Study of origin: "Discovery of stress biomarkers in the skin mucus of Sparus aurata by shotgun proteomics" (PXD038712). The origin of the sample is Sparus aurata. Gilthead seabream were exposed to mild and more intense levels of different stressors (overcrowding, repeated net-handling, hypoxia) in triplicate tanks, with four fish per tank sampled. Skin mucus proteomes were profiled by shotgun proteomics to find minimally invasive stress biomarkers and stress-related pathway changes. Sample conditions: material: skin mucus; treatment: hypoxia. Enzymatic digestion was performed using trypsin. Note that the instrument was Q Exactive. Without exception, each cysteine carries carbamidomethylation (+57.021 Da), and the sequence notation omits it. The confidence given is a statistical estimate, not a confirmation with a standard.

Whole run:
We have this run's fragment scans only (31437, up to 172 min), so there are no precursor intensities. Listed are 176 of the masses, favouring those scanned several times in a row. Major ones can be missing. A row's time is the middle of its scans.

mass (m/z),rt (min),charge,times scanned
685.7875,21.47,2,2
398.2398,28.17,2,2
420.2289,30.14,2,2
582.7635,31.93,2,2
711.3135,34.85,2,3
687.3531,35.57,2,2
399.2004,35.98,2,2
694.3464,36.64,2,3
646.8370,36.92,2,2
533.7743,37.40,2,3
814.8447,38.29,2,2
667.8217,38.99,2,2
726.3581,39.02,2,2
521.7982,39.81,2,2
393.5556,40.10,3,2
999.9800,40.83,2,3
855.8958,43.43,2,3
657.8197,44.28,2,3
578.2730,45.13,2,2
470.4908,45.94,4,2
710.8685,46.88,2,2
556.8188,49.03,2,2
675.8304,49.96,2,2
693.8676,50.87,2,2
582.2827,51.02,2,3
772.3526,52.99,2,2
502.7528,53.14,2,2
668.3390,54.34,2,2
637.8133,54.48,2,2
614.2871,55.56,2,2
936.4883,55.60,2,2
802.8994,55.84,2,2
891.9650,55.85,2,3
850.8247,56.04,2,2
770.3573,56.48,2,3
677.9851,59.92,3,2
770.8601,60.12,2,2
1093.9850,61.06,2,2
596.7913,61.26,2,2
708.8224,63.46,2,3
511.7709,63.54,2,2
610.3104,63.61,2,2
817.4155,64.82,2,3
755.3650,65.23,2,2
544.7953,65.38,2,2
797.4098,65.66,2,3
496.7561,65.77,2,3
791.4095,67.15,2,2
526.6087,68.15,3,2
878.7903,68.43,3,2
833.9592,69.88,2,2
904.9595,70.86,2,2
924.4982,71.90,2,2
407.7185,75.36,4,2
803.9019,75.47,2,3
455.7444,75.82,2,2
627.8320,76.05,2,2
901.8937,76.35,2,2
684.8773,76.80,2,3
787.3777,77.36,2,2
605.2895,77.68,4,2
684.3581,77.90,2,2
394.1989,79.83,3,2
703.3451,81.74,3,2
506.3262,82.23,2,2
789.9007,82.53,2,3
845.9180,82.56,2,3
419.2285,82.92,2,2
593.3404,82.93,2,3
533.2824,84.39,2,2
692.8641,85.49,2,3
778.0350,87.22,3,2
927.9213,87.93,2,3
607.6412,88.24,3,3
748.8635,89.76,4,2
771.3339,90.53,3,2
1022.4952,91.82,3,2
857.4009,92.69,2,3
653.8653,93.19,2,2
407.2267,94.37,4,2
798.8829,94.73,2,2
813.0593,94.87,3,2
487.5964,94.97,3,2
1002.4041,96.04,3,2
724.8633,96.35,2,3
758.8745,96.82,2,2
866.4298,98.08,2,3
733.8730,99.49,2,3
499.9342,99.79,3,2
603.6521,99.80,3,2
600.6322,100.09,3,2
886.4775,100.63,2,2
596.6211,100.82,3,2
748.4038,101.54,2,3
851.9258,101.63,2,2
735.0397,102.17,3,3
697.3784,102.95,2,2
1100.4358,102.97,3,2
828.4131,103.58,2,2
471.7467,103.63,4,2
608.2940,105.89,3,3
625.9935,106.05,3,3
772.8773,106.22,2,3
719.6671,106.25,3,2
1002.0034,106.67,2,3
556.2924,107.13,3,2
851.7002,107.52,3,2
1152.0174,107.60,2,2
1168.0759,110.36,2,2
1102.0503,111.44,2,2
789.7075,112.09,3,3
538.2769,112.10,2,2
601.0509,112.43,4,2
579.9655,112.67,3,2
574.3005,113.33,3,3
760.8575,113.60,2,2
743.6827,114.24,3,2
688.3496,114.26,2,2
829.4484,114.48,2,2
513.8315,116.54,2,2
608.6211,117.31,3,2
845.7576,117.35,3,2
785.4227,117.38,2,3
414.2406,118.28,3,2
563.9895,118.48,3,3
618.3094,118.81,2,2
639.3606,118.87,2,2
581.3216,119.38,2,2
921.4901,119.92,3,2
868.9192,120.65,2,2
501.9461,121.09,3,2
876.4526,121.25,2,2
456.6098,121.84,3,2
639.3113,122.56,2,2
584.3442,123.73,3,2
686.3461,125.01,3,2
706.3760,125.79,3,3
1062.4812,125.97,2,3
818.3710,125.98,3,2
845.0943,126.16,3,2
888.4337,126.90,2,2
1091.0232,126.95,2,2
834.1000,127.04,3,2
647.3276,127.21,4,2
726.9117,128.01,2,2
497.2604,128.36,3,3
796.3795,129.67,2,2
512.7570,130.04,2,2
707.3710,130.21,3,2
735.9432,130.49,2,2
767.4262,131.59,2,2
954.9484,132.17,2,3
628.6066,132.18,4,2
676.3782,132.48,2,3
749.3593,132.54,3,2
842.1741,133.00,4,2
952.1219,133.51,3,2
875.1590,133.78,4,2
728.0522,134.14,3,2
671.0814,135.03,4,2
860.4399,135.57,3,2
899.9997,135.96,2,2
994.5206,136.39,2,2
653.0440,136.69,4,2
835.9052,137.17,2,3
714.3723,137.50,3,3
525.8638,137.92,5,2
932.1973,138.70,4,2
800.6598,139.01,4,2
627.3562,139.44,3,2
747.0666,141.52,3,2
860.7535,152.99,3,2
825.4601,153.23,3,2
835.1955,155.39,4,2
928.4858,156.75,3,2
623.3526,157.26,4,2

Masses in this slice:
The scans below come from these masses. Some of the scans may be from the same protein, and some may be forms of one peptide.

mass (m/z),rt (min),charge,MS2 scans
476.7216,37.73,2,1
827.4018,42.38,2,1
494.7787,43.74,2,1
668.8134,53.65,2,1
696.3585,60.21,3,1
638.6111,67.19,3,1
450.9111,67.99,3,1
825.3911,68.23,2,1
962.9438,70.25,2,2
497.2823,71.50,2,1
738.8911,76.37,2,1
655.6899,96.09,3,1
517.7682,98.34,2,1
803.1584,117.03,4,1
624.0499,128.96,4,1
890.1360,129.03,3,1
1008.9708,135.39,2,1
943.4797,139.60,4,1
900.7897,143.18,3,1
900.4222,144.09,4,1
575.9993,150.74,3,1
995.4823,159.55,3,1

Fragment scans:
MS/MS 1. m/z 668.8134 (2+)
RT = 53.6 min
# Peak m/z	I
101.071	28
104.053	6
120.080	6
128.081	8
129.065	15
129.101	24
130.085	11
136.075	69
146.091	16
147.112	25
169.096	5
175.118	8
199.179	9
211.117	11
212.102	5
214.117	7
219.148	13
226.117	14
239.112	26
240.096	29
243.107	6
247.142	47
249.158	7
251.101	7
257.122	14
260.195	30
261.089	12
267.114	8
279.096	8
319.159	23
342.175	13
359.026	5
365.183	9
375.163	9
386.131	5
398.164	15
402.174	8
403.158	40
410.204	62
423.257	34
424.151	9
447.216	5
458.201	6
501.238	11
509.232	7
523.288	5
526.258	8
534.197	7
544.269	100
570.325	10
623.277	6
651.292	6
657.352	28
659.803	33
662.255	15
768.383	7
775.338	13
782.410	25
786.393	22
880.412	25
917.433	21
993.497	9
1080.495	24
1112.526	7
Peak annotations: [(147.11, "y1 +K"), (319.16, "y3 +GD"), (447.22, "y4 +Q"), (544.27, "y5 +P"), (657.35, "y6 +L"), (786.39, "y7 +E"), (917.43, "y8 +M"), (1080.50, "y9 +Y"), (257.12, "b2 +QQ"), (129.10, "y1-18"), (130.09, "y1-17"), (526.26, "y5-18"), (768.38, "y7-18"), (239.11, "b2-18"), (240.10, "b2-17"), (402.17, "b3-18"), (403.16, "b3-17"), (534.20, "b4-17"), (662.26, "b5-18"), (775.34, "b6-18"), (101.07, "a1"), (659.80, "parent-18^2"), (226.12, "int. PQ"), (261.09, "int. ME"), (398.16, "int. PQGD"), (424.15, "int. YME"), (104.05, "imm(M)"), (136.08, "imm(Y)")]
Peptide call: QQYMELPQGDK
ID confidence: 99%
Not ruled out: none
Source protein: Glutamine synthetase (GLUL, A0A671Z0C8)

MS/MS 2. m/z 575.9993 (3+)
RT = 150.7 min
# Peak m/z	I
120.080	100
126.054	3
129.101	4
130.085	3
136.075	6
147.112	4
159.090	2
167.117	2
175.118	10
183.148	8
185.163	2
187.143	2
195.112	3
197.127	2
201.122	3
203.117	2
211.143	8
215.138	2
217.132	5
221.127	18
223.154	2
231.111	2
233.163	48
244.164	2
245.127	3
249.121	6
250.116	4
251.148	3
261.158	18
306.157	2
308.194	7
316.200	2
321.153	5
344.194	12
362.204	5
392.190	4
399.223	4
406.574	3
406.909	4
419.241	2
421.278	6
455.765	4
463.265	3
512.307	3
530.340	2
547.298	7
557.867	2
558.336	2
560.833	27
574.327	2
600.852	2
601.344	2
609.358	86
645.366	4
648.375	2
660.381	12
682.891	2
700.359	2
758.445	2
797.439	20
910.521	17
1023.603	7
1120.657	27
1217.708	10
Peak annotations: [(175.12, "y1 +R"), (306.16, "y2 +M"), (419.24, "y3 +L"), (547.30, "y4 +Q"), (660.38, "y5 +L"), (797.44, "y6 +H"), (399.22, "y6^2"), (910.52, "y7 +L"), (455.77, "y7^2"), (1023.60, "y8 +I"), (512.31, "y8^2"), (1120.66, "y9 +P"), (560.83, "y9^2"), (1217.71, "y10 +P"), (609.36, "y10^2"), (682.89, "y11^2 +F"), (261.16, "b2 +FL"), (362.20, "b3 +T"), (344.19, "b3-18"), (645.37, "b11-18^2"), (233.16, "a2"), (167.12, "int. PP-28"), (183.15, "int. PI-28"), (187.14, "int. LT-28"), (195.11, "int. PP"), (197.13, "int. LT-18"), (211.14, "int. PI"), (215.14, "int. LT"), (217.13, "int. FP-28"), (221.13, "int. TF-28"), (223.15, "int. LH-28"), (231.11, "int. TF-18"), (245.13, "int. FP"), (249.12, "int. TF"), (251.15, "int. LH"), (308.19, "int. PPI"), (421.28, "int. PPIL"), (558.34, "int. PPILH"), (120.08, "imm(F)")]
Peptide call: FLTFPPILHLQLMR
ID confidence: 99%
Not ruled out: none
Source protein: Ubiquitin carboxyl-terminal hydrolase 7 (USP7, A0A671XKD7)

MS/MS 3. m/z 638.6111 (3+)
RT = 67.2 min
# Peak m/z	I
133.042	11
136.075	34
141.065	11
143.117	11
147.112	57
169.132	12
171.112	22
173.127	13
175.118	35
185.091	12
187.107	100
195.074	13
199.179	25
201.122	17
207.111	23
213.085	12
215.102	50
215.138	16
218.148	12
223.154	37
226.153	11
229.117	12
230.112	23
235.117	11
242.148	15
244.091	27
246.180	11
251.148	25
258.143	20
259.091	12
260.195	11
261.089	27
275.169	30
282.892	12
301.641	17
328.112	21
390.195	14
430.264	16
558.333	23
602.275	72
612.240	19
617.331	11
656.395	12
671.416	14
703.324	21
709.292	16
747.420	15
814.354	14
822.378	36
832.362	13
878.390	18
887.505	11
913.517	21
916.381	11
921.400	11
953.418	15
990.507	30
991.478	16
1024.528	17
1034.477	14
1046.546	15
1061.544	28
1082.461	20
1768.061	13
Peak annotations: [(147.11, "y1 +K"), (275.17, "y2 +Q"), (390.20, "y3 +D"), (602.28, "y5 +PD"), (301.64, "y5^2"), (703.32, "y6 +T"), (832.36, "y7 +E"), (822.38, "b7"), (953.42, "b8 +M"), (1082.46, "b9 +E"), (258.14, "y2-17"), (814.35, "y7-18"), (709.29, "y12-18^2"), (328.11, "int. PDD")]
Peptide call: IPHMEVDMEETPDDQK
ID confidence: 99%
Not ruled out: none
Source protein: Target of EGR1 protein 1 (TOE1, A0A671X0J4)

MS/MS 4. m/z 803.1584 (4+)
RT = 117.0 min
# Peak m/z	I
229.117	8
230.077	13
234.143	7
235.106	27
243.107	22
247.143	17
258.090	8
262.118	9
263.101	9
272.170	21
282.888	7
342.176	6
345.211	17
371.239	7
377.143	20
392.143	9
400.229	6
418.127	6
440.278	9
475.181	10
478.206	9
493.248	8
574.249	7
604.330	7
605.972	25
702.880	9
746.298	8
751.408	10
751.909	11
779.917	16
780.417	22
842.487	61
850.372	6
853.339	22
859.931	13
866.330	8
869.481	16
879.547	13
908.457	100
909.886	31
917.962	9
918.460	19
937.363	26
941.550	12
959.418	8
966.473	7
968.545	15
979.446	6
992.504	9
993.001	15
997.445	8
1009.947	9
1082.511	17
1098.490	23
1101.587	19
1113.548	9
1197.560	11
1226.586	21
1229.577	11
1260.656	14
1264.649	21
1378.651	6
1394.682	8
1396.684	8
Peak annotations: [(400.23, "y4"), (879.55, "y8"), (440.28, "y8^2"), (702.88, "y13^2"), (751.41, "y14^2 +P"), (779.92, "y15^2 +G"), (859.93, "y16^2 +C"), (908.46, "y17^2 +P"), (605.97, "y17^3"), (992.50, "y19^2 +PA"), (1113.55, "y22^2 +AGN"), (493.25, "b4"), (1226.59, "b12"), (1394.68, "b14 +PA"), (966.47, "b9-18"), (1396.68, "b27-18^2"), (243.11, "int. AGN"), (751.91, "y14^2 M+1"), (780.42, "y15^2 M+1"), (993.00, "y19^2 M+1")]
Peptide call: NLHQSGFSLAGNPAPCGPPTPDDIPIRPAGR
ID confidence: 90%
Not ruled out: none
Source protein: Dihydropyrimidinase like 3 (dpysl3, A0A671Y1D7)

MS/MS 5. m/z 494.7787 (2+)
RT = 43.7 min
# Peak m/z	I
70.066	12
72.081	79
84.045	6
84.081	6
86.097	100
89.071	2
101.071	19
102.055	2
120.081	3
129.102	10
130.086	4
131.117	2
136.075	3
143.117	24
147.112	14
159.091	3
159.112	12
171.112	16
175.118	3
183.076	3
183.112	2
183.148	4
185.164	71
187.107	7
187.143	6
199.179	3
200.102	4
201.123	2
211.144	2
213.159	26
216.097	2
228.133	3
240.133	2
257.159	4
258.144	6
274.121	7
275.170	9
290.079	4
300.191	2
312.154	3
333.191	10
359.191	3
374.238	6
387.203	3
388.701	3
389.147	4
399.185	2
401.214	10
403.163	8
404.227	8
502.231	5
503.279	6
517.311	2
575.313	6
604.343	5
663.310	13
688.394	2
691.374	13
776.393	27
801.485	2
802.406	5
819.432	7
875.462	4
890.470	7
Peak annotations: [(147.11, "y1 +K"), (275.17, "y2 +Q"), (374.24, "y3 +V"), (503.28, "y4 +E"), (663.31, "y5 +C"), (776.39, "y6 +L"), (388.70, "y6^2"), (875.46, "y7 +V"), (213.16, "b2 +LV"), (129.10, "y1-18"), (130.09, "y1-17"), (257.16, "y2-18"), (258.14, "y2-17"), (185.16, "a2"), (228.13, "int. VQ"), (274.12, "int. LC"), (290.08, "int. CE"), (389.15, "int. CEV"), (403.16, "int. LCE"), (502.23, "int. VLCE"), (72.08, "imm(V)"), (84.05, "imm(E-18)"), (84.08, "imm(K-17)"), (86.10, "imm(L/I)"), (101.07, "imm(Q)"), (102.06, "imm(E)")]
Peptide call: LVLCEVQK
ID confidence: 99%
Not ruled out: none
Source protein: Glutamine synthetase (GLUL, A0A671Z0C8)

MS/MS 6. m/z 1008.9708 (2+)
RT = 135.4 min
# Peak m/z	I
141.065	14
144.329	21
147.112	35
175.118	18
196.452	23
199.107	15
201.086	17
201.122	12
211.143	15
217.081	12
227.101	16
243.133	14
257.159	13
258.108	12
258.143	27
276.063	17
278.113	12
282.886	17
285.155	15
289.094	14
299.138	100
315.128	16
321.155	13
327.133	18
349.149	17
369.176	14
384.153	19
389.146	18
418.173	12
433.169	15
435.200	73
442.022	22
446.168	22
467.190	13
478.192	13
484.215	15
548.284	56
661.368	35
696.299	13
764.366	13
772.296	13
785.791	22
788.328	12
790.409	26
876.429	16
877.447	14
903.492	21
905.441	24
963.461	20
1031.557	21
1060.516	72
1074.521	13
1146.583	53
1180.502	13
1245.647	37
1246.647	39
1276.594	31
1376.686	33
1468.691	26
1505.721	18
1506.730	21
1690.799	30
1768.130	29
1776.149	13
Peak annotations: [(147.11, "y1 +K"), (435.20, "y3 +CQ"), (548.28, "y4 +L"), (661.37, "y5 +L"), (790.41, "y6 +E"), (903.49, "y7 +I"), (1031.56, "y8 +Q"), (1146.58, "y9 +D"), (1245.65, "y10 +V"), (1376.69, "y11 +M"), (1505.72, "y12 +E"), (1690.80, "y15 +GGA"), (327.13, "b2 +YY"), (384.15, "b3 +G"), (772.30, "b7"), (257.16, "y2-18"), (258.14, "y2-17"), (418.17, "y3-17"), (299.14, "a2"), (201.09, "int. AE"), (243.13, "int. IE"), (258.11, "int. GAE"), (278.11, "int. YGG"), (289.09, "int. CQ"), (315.13, "int. GGAE"), (349.15, "int. YGGA"), (389.15, "int. GAEM"), (1246.65, "y10 M+1"), (1506.73, "y12 M+1")]
Peptide call: YYGGAEMVDQIELLCQK
ID confidence: 99%
Not ruled out: none
Source protein: Serine hydroxymethyltransferase (SHMT2, A0A671XUY7)

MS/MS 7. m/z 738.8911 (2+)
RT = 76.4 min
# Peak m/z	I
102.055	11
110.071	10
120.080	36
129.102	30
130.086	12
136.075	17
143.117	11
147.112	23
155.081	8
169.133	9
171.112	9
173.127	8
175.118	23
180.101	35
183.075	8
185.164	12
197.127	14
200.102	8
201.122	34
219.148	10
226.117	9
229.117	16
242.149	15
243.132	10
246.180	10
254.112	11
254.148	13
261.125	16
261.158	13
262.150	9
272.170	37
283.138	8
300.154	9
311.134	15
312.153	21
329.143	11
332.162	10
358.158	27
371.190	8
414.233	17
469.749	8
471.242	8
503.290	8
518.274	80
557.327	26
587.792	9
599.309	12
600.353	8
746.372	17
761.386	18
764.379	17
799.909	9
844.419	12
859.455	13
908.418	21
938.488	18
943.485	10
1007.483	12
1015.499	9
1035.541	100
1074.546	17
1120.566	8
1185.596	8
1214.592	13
Peak annotations: [(175.12, "y1 +R"), (272.17, "y2 +P"), (599.31, "y5 +TPE"), (938.49, "y8 +PIE"), (469.75, "y8^2"), (1035.54, "y9 +P"), (518.27, "y9^2"), (329.14, "b4"), (183.08, "b2-18"), (254.11, "b3-18"), (311.13, "b4-18"), (102.06, "a1"), (200.10, "int. AAG"), (242.15, "int. AGL")]
Peptide call: EAAGLPPIETPEPR
ID confidence: 90%
Not ruled out: none
Source protein: WW domain binding protein 4 (wbp4, A0A671V4J7)

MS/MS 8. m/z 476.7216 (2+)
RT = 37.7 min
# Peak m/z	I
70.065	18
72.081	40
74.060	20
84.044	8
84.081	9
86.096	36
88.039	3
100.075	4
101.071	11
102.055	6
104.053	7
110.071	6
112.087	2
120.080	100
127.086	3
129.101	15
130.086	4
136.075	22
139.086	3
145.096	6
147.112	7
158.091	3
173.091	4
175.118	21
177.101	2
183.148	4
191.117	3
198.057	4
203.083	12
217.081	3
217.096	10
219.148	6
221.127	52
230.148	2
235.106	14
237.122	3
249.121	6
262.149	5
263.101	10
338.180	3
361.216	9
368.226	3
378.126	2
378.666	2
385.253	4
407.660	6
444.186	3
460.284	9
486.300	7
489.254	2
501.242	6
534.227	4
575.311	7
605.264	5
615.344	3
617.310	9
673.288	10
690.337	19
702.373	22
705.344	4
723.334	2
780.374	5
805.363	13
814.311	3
Peak annotations: [(175.12, "y1 +R"), (262.15, "y2 +S"), (361.22, "y3 +V"), (460.28, "y4 +V"), (575.31, "y5 +D"), (690.34, "y6 +D"), (805.36, "y7 +D"), (263.10, "b2 +FD"), (378.13, "b3 +D"), (158.09, "y1-17"), (235.11, "a2"), (72.08, "imm(V)"), (88.04, "imm(D)"), (112.09, "imm(R-17)"), (120.08, "imm(F)")]
Peptide call: FDDDVVSR
ID confidence: 99%
Not ruled out: none
Source protein: Ubiquitin carboxyl-terminal hydrolase 7 (USP7, A0A671XKD7)

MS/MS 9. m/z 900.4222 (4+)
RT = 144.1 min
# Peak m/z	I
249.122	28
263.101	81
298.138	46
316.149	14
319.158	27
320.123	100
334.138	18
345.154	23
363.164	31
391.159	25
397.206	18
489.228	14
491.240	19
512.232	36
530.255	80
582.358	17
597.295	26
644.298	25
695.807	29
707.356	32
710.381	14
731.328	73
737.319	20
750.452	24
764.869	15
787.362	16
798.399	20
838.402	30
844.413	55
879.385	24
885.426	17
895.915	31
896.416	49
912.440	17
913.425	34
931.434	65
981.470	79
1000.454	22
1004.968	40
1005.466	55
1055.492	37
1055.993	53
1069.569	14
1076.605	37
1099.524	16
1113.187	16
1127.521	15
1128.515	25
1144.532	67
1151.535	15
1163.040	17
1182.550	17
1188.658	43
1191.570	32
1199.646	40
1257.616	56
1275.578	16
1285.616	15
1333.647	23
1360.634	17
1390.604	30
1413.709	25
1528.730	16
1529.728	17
Peak annotations: none
Peptide call: unassigned

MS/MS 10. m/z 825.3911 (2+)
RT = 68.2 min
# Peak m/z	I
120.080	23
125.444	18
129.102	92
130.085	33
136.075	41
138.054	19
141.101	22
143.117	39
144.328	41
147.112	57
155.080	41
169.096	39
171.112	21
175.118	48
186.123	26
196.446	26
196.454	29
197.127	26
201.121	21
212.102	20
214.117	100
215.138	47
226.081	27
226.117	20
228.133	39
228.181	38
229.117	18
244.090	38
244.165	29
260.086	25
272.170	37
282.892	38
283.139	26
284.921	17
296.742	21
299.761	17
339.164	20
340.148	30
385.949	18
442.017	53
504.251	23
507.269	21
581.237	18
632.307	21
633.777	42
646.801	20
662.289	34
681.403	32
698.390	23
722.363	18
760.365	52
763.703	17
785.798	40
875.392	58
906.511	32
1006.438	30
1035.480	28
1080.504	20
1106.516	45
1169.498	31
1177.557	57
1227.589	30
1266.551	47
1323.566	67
Peak annotations: [(175.12, "y1 +R"), (504.25, "y5"), (632.31, "y6 +Q"), (760.37, "y7 +Q"), (875.39, "y8 +D"), (1006.44, "y9 +M"), (1169.50, "y10 +Y"), (1266.55, "y11 +P"), (633.78, "y11^2"), (1323.57, "y12 +G"), (662.29, "y12^2"), (214.12, "b2 +VN"), (186.12, "a2"), (136.08, "imm(Y)")]
Peptide call: VNLGPYMDQQGGTNR
ID confidence: 99%
Not ruled out: none
Source protein: Rho GTPase-activating protein 35 (ARHGAP35, A0A671W3B9)

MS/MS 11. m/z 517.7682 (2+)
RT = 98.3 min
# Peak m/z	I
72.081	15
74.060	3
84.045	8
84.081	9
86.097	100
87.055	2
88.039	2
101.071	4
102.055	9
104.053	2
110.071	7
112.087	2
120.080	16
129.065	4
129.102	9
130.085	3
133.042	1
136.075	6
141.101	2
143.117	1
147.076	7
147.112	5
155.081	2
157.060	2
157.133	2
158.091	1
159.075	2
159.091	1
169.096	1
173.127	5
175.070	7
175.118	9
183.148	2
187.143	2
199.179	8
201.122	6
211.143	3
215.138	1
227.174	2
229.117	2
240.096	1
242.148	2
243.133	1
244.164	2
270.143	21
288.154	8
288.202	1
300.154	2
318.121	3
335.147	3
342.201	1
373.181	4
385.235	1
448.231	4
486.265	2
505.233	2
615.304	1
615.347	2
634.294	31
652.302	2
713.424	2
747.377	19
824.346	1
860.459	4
Peak annotations: [(175.12, "y1 +R"), (335.15, "y2 +C"), (448.23, "y3 +L"), (634.29, "y5 +DA"), (747.38, "y6 +L"), (860.46, "y7 +L"), (175.07, "b2 +SS"), (288.15, "b3 +L"), (158.09, "y1-17"), (318.12, "y2-17"), (157.06, "b2-18"), (270.14, "b3-18"), (147.08, "a2"), (173.13, "int. SL-28"), (199.18, "int. LL-28"), (201.12, "int. SL"), (227.17, "int. LL"), (229.12, "int. LD"), (300.15, "int. LDA"), (342.20, "int. LLD"), (86.10, "imm(L/I)"), (88.04, "imm(D)"), (112.09, "imm(R-17)"), (133.04, "imm(C(cam))")]
Peptide call: SSLLDALCR
ID confidence: 99%
Not ruled out: none
Source protein: Tripeptidyl-peptidase 2 (TPP2, A0A671TKE1)

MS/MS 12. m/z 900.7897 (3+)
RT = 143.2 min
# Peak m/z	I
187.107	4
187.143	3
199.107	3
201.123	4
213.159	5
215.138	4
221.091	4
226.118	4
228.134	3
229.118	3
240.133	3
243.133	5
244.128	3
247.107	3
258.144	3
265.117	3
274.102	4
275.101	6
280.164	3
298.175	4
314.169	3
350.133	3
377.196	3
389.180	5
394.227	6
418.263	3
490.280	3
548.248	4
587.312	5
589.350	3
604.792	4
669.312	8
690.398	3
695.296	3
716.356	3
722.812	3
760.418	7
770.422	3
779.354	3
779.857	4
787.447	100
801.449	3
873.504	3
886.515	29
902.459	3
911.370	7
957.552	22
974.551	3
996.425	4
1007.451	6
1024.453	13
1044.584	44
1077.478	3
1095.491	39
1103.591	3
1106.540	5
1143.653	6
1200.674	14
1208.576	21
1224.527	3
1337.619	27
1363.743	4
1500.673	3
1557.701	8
Peak annotations: [(377.20, "y3 +AMR"), (490.28, "y4 +I"), (589.35, "y5 +V"), (690.40, "y6 +T"), (787.45, "y7 +P"), (394.23, "y7^2"), (886.52, "y8 +V"), (957.55, "y9 +A"), (1044.58, "y10 +S"), (1143.65, "y11 +V"), (1200.67, "y12 +G"), (1363.74, "y13 +Y"), (695.30, "b6"), (911.37, "b8 +TD"), (1024.45, "b9 +L"), (1095.49, "b10 +A"), (548.25, "b10^2"), (1208.58, "b11 +I"), (604.79, "b11^2"), (1337.62, "b12 +E"), (669.31, "b12^2"), (1500.67, "b13 +Y"), (1557.70, "b14 +G"), (779.35, "b14^2"), (770.42, "y7-17"), (1077.48, "b10-18"), (187.11, "a2"), (199.11, "int. PT"), (201.12, "int. TV"), (213.16, "int. VI"), (215.14, "int. IE-28"), (221.09, "int. YG"), (226.12, "int. GVS-18"), (229.12, "int. DI"), (240.13, "int. VSA-18"), (243.13, "int. IE"), (244.13, "int. GVS"), (258.14, "int. VSA"), (280.16, "int. VPT-18"), (298.18, "int. VPT"), (314.17, "int. AIE"), (350.13, "int. EYG"), (779.86, "b14^2 M+1")]
Peptide call: VDIDDHTDLAIEYGVSAVPTVIAMR
ID confidence: 98%
Not ruled out: none
Source protein: Thioredoxin, mitochondrial (TXN2, A0A671YHG0)

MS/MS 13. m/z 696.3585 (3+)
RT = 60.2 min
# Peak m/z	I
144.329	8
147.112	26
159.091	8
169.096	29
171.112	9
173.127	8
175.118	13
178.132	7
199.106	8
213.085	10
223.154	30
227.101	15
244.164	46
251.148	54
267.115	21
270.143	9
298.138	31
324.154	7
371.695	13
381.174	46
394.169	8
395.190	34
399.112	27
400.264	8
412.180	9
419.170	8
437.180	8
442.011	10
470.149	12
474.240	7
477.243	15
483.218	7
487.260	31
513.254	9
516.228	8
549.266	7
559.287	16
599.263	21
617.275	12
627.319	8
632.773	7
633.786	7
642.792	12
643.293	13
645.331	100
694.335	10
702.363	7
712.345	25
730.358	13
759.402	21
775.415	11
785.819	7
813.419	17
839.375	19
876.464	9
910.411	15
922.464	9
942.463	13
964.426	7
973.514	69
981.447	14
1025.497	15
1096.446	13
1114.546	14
Peak annotations: [(147.11, "y1 +K"), (244.16, "y2 +P"), (775.42, "y7"), (876.46, "y8 +T"), (973.51, "y9 +P"), (487.26, "y9^2"), (251.15, "b2 +HL"), (477.24, "b4 +PE"), (645.33, "b6 +PA"), (371.70, "b7^2 +P"), (813.42, "b8 +A"), (942.46, "b9 +E"), (1114.55, "b11 +TA"), (627.32, "b6-18"), (1025.50, "b10-18"), (513.25, "b10-18^2"), (223.15, "a2"), (169.10, "int. PA"), (171.11, "int. PT-28"), (199.11, "int. PT"), (227.10, "int. PE"), (270.14, "int. TAP"), (298.14, "int. EPA"), (324.15, "int. PEP"), (395.19, "int. PEPA"), (516.23, "int. PTSTE"), (617.28, "int. PTSTET")]
Peptide call: HLPEPAPAETAPTSTETIPK
ID confidence: 99%
Not ruled out: none
Source protein: Coiled-coil domain-containing protein 86 (ccdc86, A0A671X3M8)

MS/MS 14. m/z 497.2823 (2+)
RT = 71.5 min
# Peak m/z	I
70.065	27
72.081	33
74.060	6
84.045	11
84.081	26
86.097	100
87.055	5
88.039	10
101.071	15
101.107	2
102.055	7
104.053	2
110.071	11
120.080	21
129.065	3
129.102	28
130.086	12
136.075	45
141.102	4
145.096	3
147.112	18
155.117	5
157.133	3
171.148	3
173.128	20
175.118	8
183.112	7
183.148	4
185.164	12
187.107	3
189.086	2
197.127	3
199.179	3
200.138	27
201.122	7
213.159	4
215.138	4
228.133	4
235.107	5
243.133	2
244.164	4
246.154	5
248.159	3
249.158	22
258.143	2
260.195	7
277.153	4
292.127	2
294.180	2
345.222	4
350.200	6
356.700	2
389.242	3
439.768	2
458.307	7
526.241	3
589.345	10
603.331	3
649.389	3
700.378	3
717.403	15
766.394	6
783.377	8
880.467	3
Peak annotations: [(175.12, "y1 +R"), (246.15, "y2 +A"), (345.22, "y3 +V"), (458.31, "y4 +L"), (589.35, "y5 +M"), (717.40, "y6 +Q"), (880.47, "y7 +Y"), (277.15, "b2 +LY"), (700.38, "y6-17"), (249.16, "a2"), (185.16, "int. LV-28"), (213.16, "int. LV"), (292.13, "int. YQ"), (72.08, "imm(V)"), (84.05, "imm(Q-17)"), (86.10, "imm(L/I)"), (101.07, "imm(Q)"), (104.05, "imm(M)"), (136.08, "imm(Y)")]
Peptide call: LYQMLVAR
ID confidence: 99%
Not ruled out: none
Source protein: Calpain 1, (mu/I) large subunit b (LOC115582958, A0A671TIP9)

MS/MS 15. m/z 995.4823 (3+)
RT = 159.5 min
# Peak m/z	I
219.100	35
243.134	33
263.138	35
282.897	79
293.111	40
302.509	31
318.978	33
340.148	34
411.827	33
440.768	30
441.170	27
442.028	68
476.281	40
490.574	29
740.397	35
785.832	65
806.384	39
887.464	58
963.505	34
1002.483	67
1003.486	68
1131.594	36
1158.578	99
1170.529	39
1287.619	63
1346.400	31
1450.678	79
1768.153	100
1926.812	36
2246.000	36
Peak annotations: none
Peptide call: no reliable match

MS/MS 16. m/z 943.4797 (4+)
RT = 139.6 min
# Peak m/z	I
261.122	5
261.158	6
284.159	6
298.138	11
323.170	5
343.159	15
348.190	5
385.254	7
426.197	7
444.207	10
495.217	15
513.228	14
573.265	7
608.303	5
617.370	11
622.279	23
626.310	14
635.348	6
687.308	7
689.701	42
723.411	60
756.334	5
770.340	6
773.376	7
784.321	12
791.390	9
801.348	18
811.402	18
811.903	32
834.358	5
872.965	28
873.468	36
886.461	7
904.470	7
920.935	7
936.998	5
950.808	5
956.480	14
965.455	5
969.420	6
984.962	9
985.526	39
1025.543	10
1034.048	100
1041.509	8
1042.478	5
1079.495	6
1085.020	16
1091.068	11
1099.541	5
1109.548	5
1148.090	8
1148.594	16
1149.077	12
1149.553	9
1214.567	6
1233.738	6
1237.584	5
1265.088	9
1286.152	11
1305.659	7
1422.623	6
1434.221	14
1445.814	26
Peak annotations: [(385.25, "y3 +PIR"), (1233.74, "y10"), (617.37, "y10^2"), (1445.81, "y12 +PD"), (723.41, "y12^2"), (872.97, "y15^2 +PSD"), (937.00, "y16^2 +Q"), (985.53, "y17^2 +P"), (1034.05, "y18^2 +P"), (689.70, "y18^3"), (1091.07, "y19^2 +N"), (1148.09, "y20^2 +N"), (1434.22, "y25^2"), (956.48, "y25^3"), (343.16, "b3 +DVQ"), (444.21, "b4 +T"), (791.39, "b7 +SIF"), (904.47, "b8 +L"), (1025.54, "y18-17^2"), (426.20, "b4-18"), (513.23, "b5-18"), (626.31, "b6-18"), (773.38, "b7-18"), (886.46, "b8-18"), (261.16, "int. IF"), (298.14, "int. PAE"), (323.17, "int. PPQ"), (348.19, "int. SIF"), (573.27, "int. PAEFQ"), (622.28, "int. PPQPSD"), (687.31, "int. PAEFQN"), (873.47, "y15^2 M+1"), (1148.59, "y20^2 M+1")]
Peptide call: DVQTSIFLPAEFQNNPPQPSDPDITIVHREPIR
ID confidence: 90%
Not ruled out: none
Source protein: Heme-binding protein soul4 (soul4, A0A671TFH8)

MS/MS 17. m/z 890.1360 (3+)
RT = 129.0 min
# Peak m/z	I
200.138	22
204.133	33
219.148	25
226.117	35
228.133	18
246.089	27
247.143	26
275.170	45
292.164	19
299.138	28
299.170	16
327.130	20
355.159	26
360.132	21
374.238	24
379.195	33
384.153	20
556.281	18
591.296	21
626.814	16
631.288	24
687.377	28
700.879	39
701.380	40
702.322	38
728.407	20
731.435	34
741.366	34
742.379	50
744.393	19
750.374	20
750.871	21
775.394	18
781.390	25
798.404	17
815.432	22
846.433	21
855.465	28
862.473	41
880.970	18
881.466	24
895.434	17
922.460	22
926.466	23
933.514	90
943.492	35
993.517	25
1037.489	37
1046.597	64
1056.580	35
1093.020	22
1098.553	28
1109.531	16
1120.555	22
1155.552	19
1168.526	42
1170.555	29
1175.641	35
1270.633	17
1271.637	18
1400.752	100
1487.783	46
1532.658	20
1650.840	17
Peak annotations: [(204.13, "y2 +GK"), (275.17, "y3 +A"), (374.24, "y4 +V"), (687.38, "y7 +GQQ"), (815.43, "y8 +Q"), (943.49, "y9 +Q"), (1056.58, "y10 +I"), (742.38, "b8"), (855.47, "b9 +I"), (1098.55, "b12 +GGE"), (1270.63, "b14 +TA"), (750.37, "b16^2 +QT"), (798.40, "y8-17"), (926.47, "y9-17"), (591.30, "b13-18^2"), (626.81, "b14-18^2"), (741.37, "b16-18^2"), (228.13, "int. IGG"), (299.17, "int. QVA"), (750.87, "b16^2 M+1"), (1271.64, "b14 M+1")]
Peptide call: RGVGSIGDIGGETAQTLIQQGQQVAGK
ID confidence: 90%
Not ruled out: none
Source protein: Rho GTPase-activating protein 35 (ARHGAP35, A0A671W3B9)
Looks chimeric with: KYSPQEIAMATVTALR (2+, m/z 889.98): b2 292.16, b3 379.20, y7 731.44, b7 846.43, y8 862.47, y9 933.51, y10 1046.60, y11 1175.64, y13 1400.75, y14 1487.78, y15 1650.84

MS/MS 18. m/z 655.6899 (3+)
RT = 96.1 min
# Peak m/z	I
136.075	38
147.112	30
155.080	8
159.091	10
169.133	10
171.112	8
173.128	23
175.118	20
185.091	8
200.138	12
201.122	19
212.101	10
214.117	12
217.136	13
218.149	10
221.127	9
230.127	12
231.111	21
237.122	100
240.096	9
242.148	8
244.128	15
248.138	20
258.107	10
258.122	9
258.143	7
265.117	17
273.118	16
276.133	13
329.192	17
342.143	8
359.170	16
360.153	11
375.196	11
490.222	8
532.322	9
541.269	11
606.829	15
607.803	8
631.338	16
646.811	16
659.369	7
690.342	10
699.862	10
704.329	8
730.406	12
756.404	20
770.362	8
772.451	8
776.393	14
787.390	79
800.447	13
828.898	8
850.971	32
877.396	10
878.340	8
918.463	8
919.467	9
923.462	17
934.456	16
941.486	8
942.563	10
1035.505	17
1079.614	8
Peak annotations: [(147.11, "y1 +K"), (218.15, "y2 +A"), (659.37, "y6"), (772.45, "y7 +I"), (942.56, "y9 +AV"), (1079.61, "y10 +H"), (800.45, "y15^2"), (850.97, "y16^2 +T"), (265.12, "b2 +TY"), (200.14, "y2-18"), (201.12, "y2-17"), (237.12, "a2"), (136.08, "imm(Y)")]
Peptide call: TYTAQAIHHAVIAEQLAK
ID confidence: 90%
Not ruled out: none
Source protein: Conserved oligomeric Golgi complex subunit 5 (COG5, A0A671VF63)
Looks chimeric with: SGVFTIYPDGPR (2+, m/z 654.83): y1 175.12, b3 244.13, y3 329.19, y5 541.27, y6 704.33, y8 918.46

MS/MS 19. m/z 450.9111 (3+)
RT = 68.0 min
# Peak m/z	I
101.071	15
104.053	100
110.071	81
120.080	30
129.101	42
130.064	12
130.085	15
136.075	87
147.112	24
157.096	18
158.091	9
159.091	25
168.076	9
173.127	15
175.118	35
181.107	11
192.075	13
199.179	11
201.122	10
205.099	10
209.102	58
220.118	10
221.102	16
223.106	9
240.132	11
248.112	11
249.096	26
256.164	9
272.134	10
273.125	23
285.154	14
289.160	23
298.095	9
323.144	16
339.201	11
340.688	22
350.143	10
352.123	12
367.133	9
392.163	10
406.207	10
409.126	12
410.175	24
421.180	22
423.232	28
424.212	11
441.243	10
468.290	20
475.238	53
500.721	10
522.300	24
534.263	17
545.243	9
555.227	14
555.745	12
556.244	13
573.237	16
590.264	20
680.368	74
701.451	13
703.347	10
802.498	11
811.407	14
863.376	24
Peak annotations: [(147.11, "y1 +K"), (468.29, "y4 +HAL"), (680.37, "y6 +PD"), (340.69, "y6^2"), (811.41, "y7 +M"), (406.21, "y7^2"), (285.15, "b3 +QGV"), (441.24, "b5 +VG"), (129.10, "y1-18"), (130.09, "y1-17"), (168.08, "b2-18"), (423.23, "b5-18"), (424.21, "b5-17"), (522.30, "b6-18"), (101.07, "a1"), (158.09, "a2"), (256.16, "int. GVV"), (350.14, "int. PDH"), (421.18, "int. PDHA"), (534.26, "int. PDHAL"), (104.05, "imm(M)"), (110.07, "imm(H)")]
Peptide call: QGVVGVMPDHALK
ID confidence: 99%
Not ruled out: none
Source protein: Si:ch211-210b2.2 (LOC115569421, A0A671TIB5)

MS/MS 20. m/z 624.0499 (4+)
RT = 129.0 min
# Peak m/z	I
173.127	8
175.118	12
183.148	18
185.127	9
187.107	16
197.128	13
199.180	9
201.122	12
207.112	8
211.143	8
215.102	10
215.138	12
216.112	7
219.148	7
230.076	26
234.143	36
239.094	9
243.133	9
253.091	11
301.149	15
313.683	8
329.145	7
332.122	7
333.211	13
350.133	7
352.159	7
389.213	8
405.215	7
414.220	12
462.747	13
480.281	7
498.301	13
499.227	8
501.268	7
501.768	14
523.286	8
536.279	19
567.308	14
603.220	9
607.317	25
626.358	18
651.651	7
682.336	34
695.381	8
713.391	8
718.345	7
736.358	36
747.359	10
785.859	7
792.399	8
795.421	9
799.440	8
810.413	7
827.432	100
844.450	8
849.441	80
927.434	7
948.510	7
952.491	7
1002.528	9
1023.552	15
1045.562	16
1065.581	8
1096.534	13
Peak annotations: [(234.14, "y2 +SK"), (333.21, "y3 +V"), (480.28, "y4 +F"), (567.31, "y5 +S"), (682.34, "y6 +D"), (795.42, "y7 +L"), (230.08, "b3 +GGD"), (329.15, "b4 +V"), (1096.53, "b11"), (389.21, "y7-18^2"), (301.15, "a4")]
Peptide call: GGDVVDHFVGIKDDDELDSFVSK
ID confidence: 90%
Not ruled out: none
Source protein: Thioredoxin, mitochondrial (TXN2, A0A671YHG0)

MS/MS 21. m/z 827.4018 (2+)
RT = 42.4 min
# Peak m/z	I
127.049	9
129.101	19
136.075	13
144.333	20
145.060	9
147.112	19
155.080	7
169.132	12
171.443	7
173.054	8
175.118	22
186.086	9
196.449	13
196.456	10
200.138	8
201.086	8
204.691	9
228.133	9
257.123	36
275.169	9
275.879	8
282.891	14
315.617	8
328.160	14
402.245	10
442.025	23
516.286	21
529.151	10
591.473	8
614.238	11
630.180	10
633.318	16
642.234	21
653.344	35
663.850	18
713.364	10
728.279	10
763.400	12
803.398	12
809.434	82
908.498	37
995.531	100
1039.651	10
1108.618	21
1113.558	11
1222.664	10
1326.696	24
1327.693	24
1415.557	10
Peak annotations: [(175.12, "y1 +R"), (402.25, "y3 +NI"), (516.29, "y4 +N"), (653.34, "y5 +H"), (809.43, "y7 +GV"), (908.50, "y8 +V"), (995.53, "y9 +S"), (1108.62, "y10 +L"), (1222.66, "y11 +N"), (173.05, "b2 +GD"), (529.15, "b6-17"), (642.23, "b7-17"), (728.28, "b8-18"), (145.06, "a2"), (200.14, "int. NL-28"), (228.13, "int. NL")]
Peptide call: GDGSDNLSVGVHNNIR
ID confidence: 99%
Not ruled out: none
Source protein: Si:ch211-210b2.2 (LOC115569421, A0A671TIB5)

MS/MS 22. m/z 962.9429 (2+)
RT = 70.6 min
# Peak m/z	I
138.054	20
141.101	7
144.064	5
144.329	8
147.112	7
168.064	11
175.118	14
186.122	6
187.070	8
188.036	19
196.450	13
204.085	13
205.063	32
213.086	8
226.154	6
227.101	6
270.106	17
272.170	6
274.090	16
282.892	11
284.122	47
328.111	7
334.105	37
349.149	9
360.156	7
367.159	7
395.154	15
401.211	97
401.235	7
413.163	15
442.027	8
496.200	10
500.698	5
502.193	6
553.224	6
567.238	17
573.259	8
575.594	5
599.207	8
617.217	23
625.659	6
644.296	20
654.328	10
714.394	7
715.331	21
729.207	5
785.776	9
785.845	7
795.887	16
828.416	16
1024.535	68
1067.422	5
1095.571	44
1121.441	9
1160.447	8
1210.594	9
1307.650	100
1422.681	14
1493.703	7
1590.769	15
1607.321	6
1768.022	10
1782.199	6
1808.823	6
Peak annotations: none
Peptide call: unidentified

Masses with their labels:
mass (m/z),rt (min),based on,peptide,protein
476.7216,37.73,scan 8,FDDDVVSR,USP7
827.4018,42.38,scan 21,GDGSDNLSVGVHNNIR,Si:ch211-210b2.2 (A0A671TIB5)
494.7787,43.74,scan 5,LVLCEVQK,GLUL
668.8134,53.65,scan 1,QQYMELPQGDK,GLUL
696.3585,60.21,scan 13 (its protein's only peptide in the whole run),HLPEPAPAETAPTSTETIPK,ccdc86 (rests on one peptide)
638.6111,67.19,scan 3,IPHMEVDMEETPDDQK,TOE1
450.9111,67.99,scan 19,QGVVGVMPDHALK,Si:ch211-210b2.2 (A0A671TIB5)
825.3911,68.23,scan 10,VNLGPYMDQQGGTNR,ARHGAP35
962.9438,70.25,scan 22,unassigned,-
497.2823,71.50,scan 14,LYQMLVAR,"Calpain 1, (mu/I) large subunit b (A0A671TIP9)"
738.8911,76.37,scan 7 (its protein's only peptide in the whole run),EAAGLPPIETPEPR,wbp4 (rests on one peptide)
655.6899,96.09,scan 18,TYTAQAIHHAVIAEQLAK,COG5
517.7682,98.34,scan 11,SSLLDALCR,TPP2
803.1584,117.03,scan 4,NLHQSGFSLAGNPAPCGPPTPDDIPIRPAGR,dpysl3
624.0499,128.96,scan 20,GGDVVDHFVGIKDDDELDSFVSK,TXN2
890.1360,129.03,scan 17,RGVGSIGDIGGETAQTLIQQGQQVAGK,ARHGAP35
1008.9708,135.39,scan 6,YYGGAEMVDQIELLCQK,SHMT2
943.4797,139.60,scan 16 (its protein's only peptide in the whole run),DVQTSIFLPAEFQNNPPQPSDPDITIVHREPIR,soul4 (rests on one peptide)
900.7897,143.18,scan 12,VDIDDHTDLAIEYGVSAVPTVIAMR,TXN2
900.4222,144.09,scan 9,unassigned,-
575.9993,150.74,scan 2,FLTFPPILHLQLMR,USP7
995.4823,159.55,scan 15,unassigned,-

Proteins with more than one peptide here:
- Scans 1 and 5: 2 peptides of Glutamine synthetase (GLUL, A0A671Z0C8). These scans cover residues 15-25 and 96-103 of its 371 residues.
- Scans 2 and 8: 2 peptides of Ubiquitin carboxyl-terminal hydrolase 7 (USP7, A0A671XKD7). These scans cover residues 383-396 and 475-482 of its 1095 residues.
- Scans 10 and 17: 2 peptides of Rho GTPase-activating protein 35 (ARHGAP35, A0A671W3B9). These scans cover residues 708-734 and 1071-1085 of its 1566 residues.
- Scans 12 and 20: 2 peptides of Thioredoxin, mitochondrial (TXN2, A0A671YHG0). These scans cover residues 121-168 of its 172 residues.
- Scans 19 and 21: 2 peptides of Si:ch211-210b2.2 (LOC115569421, A0A671TIB5). These scans cover residues 90-105 and 306-318 of its 918 residues.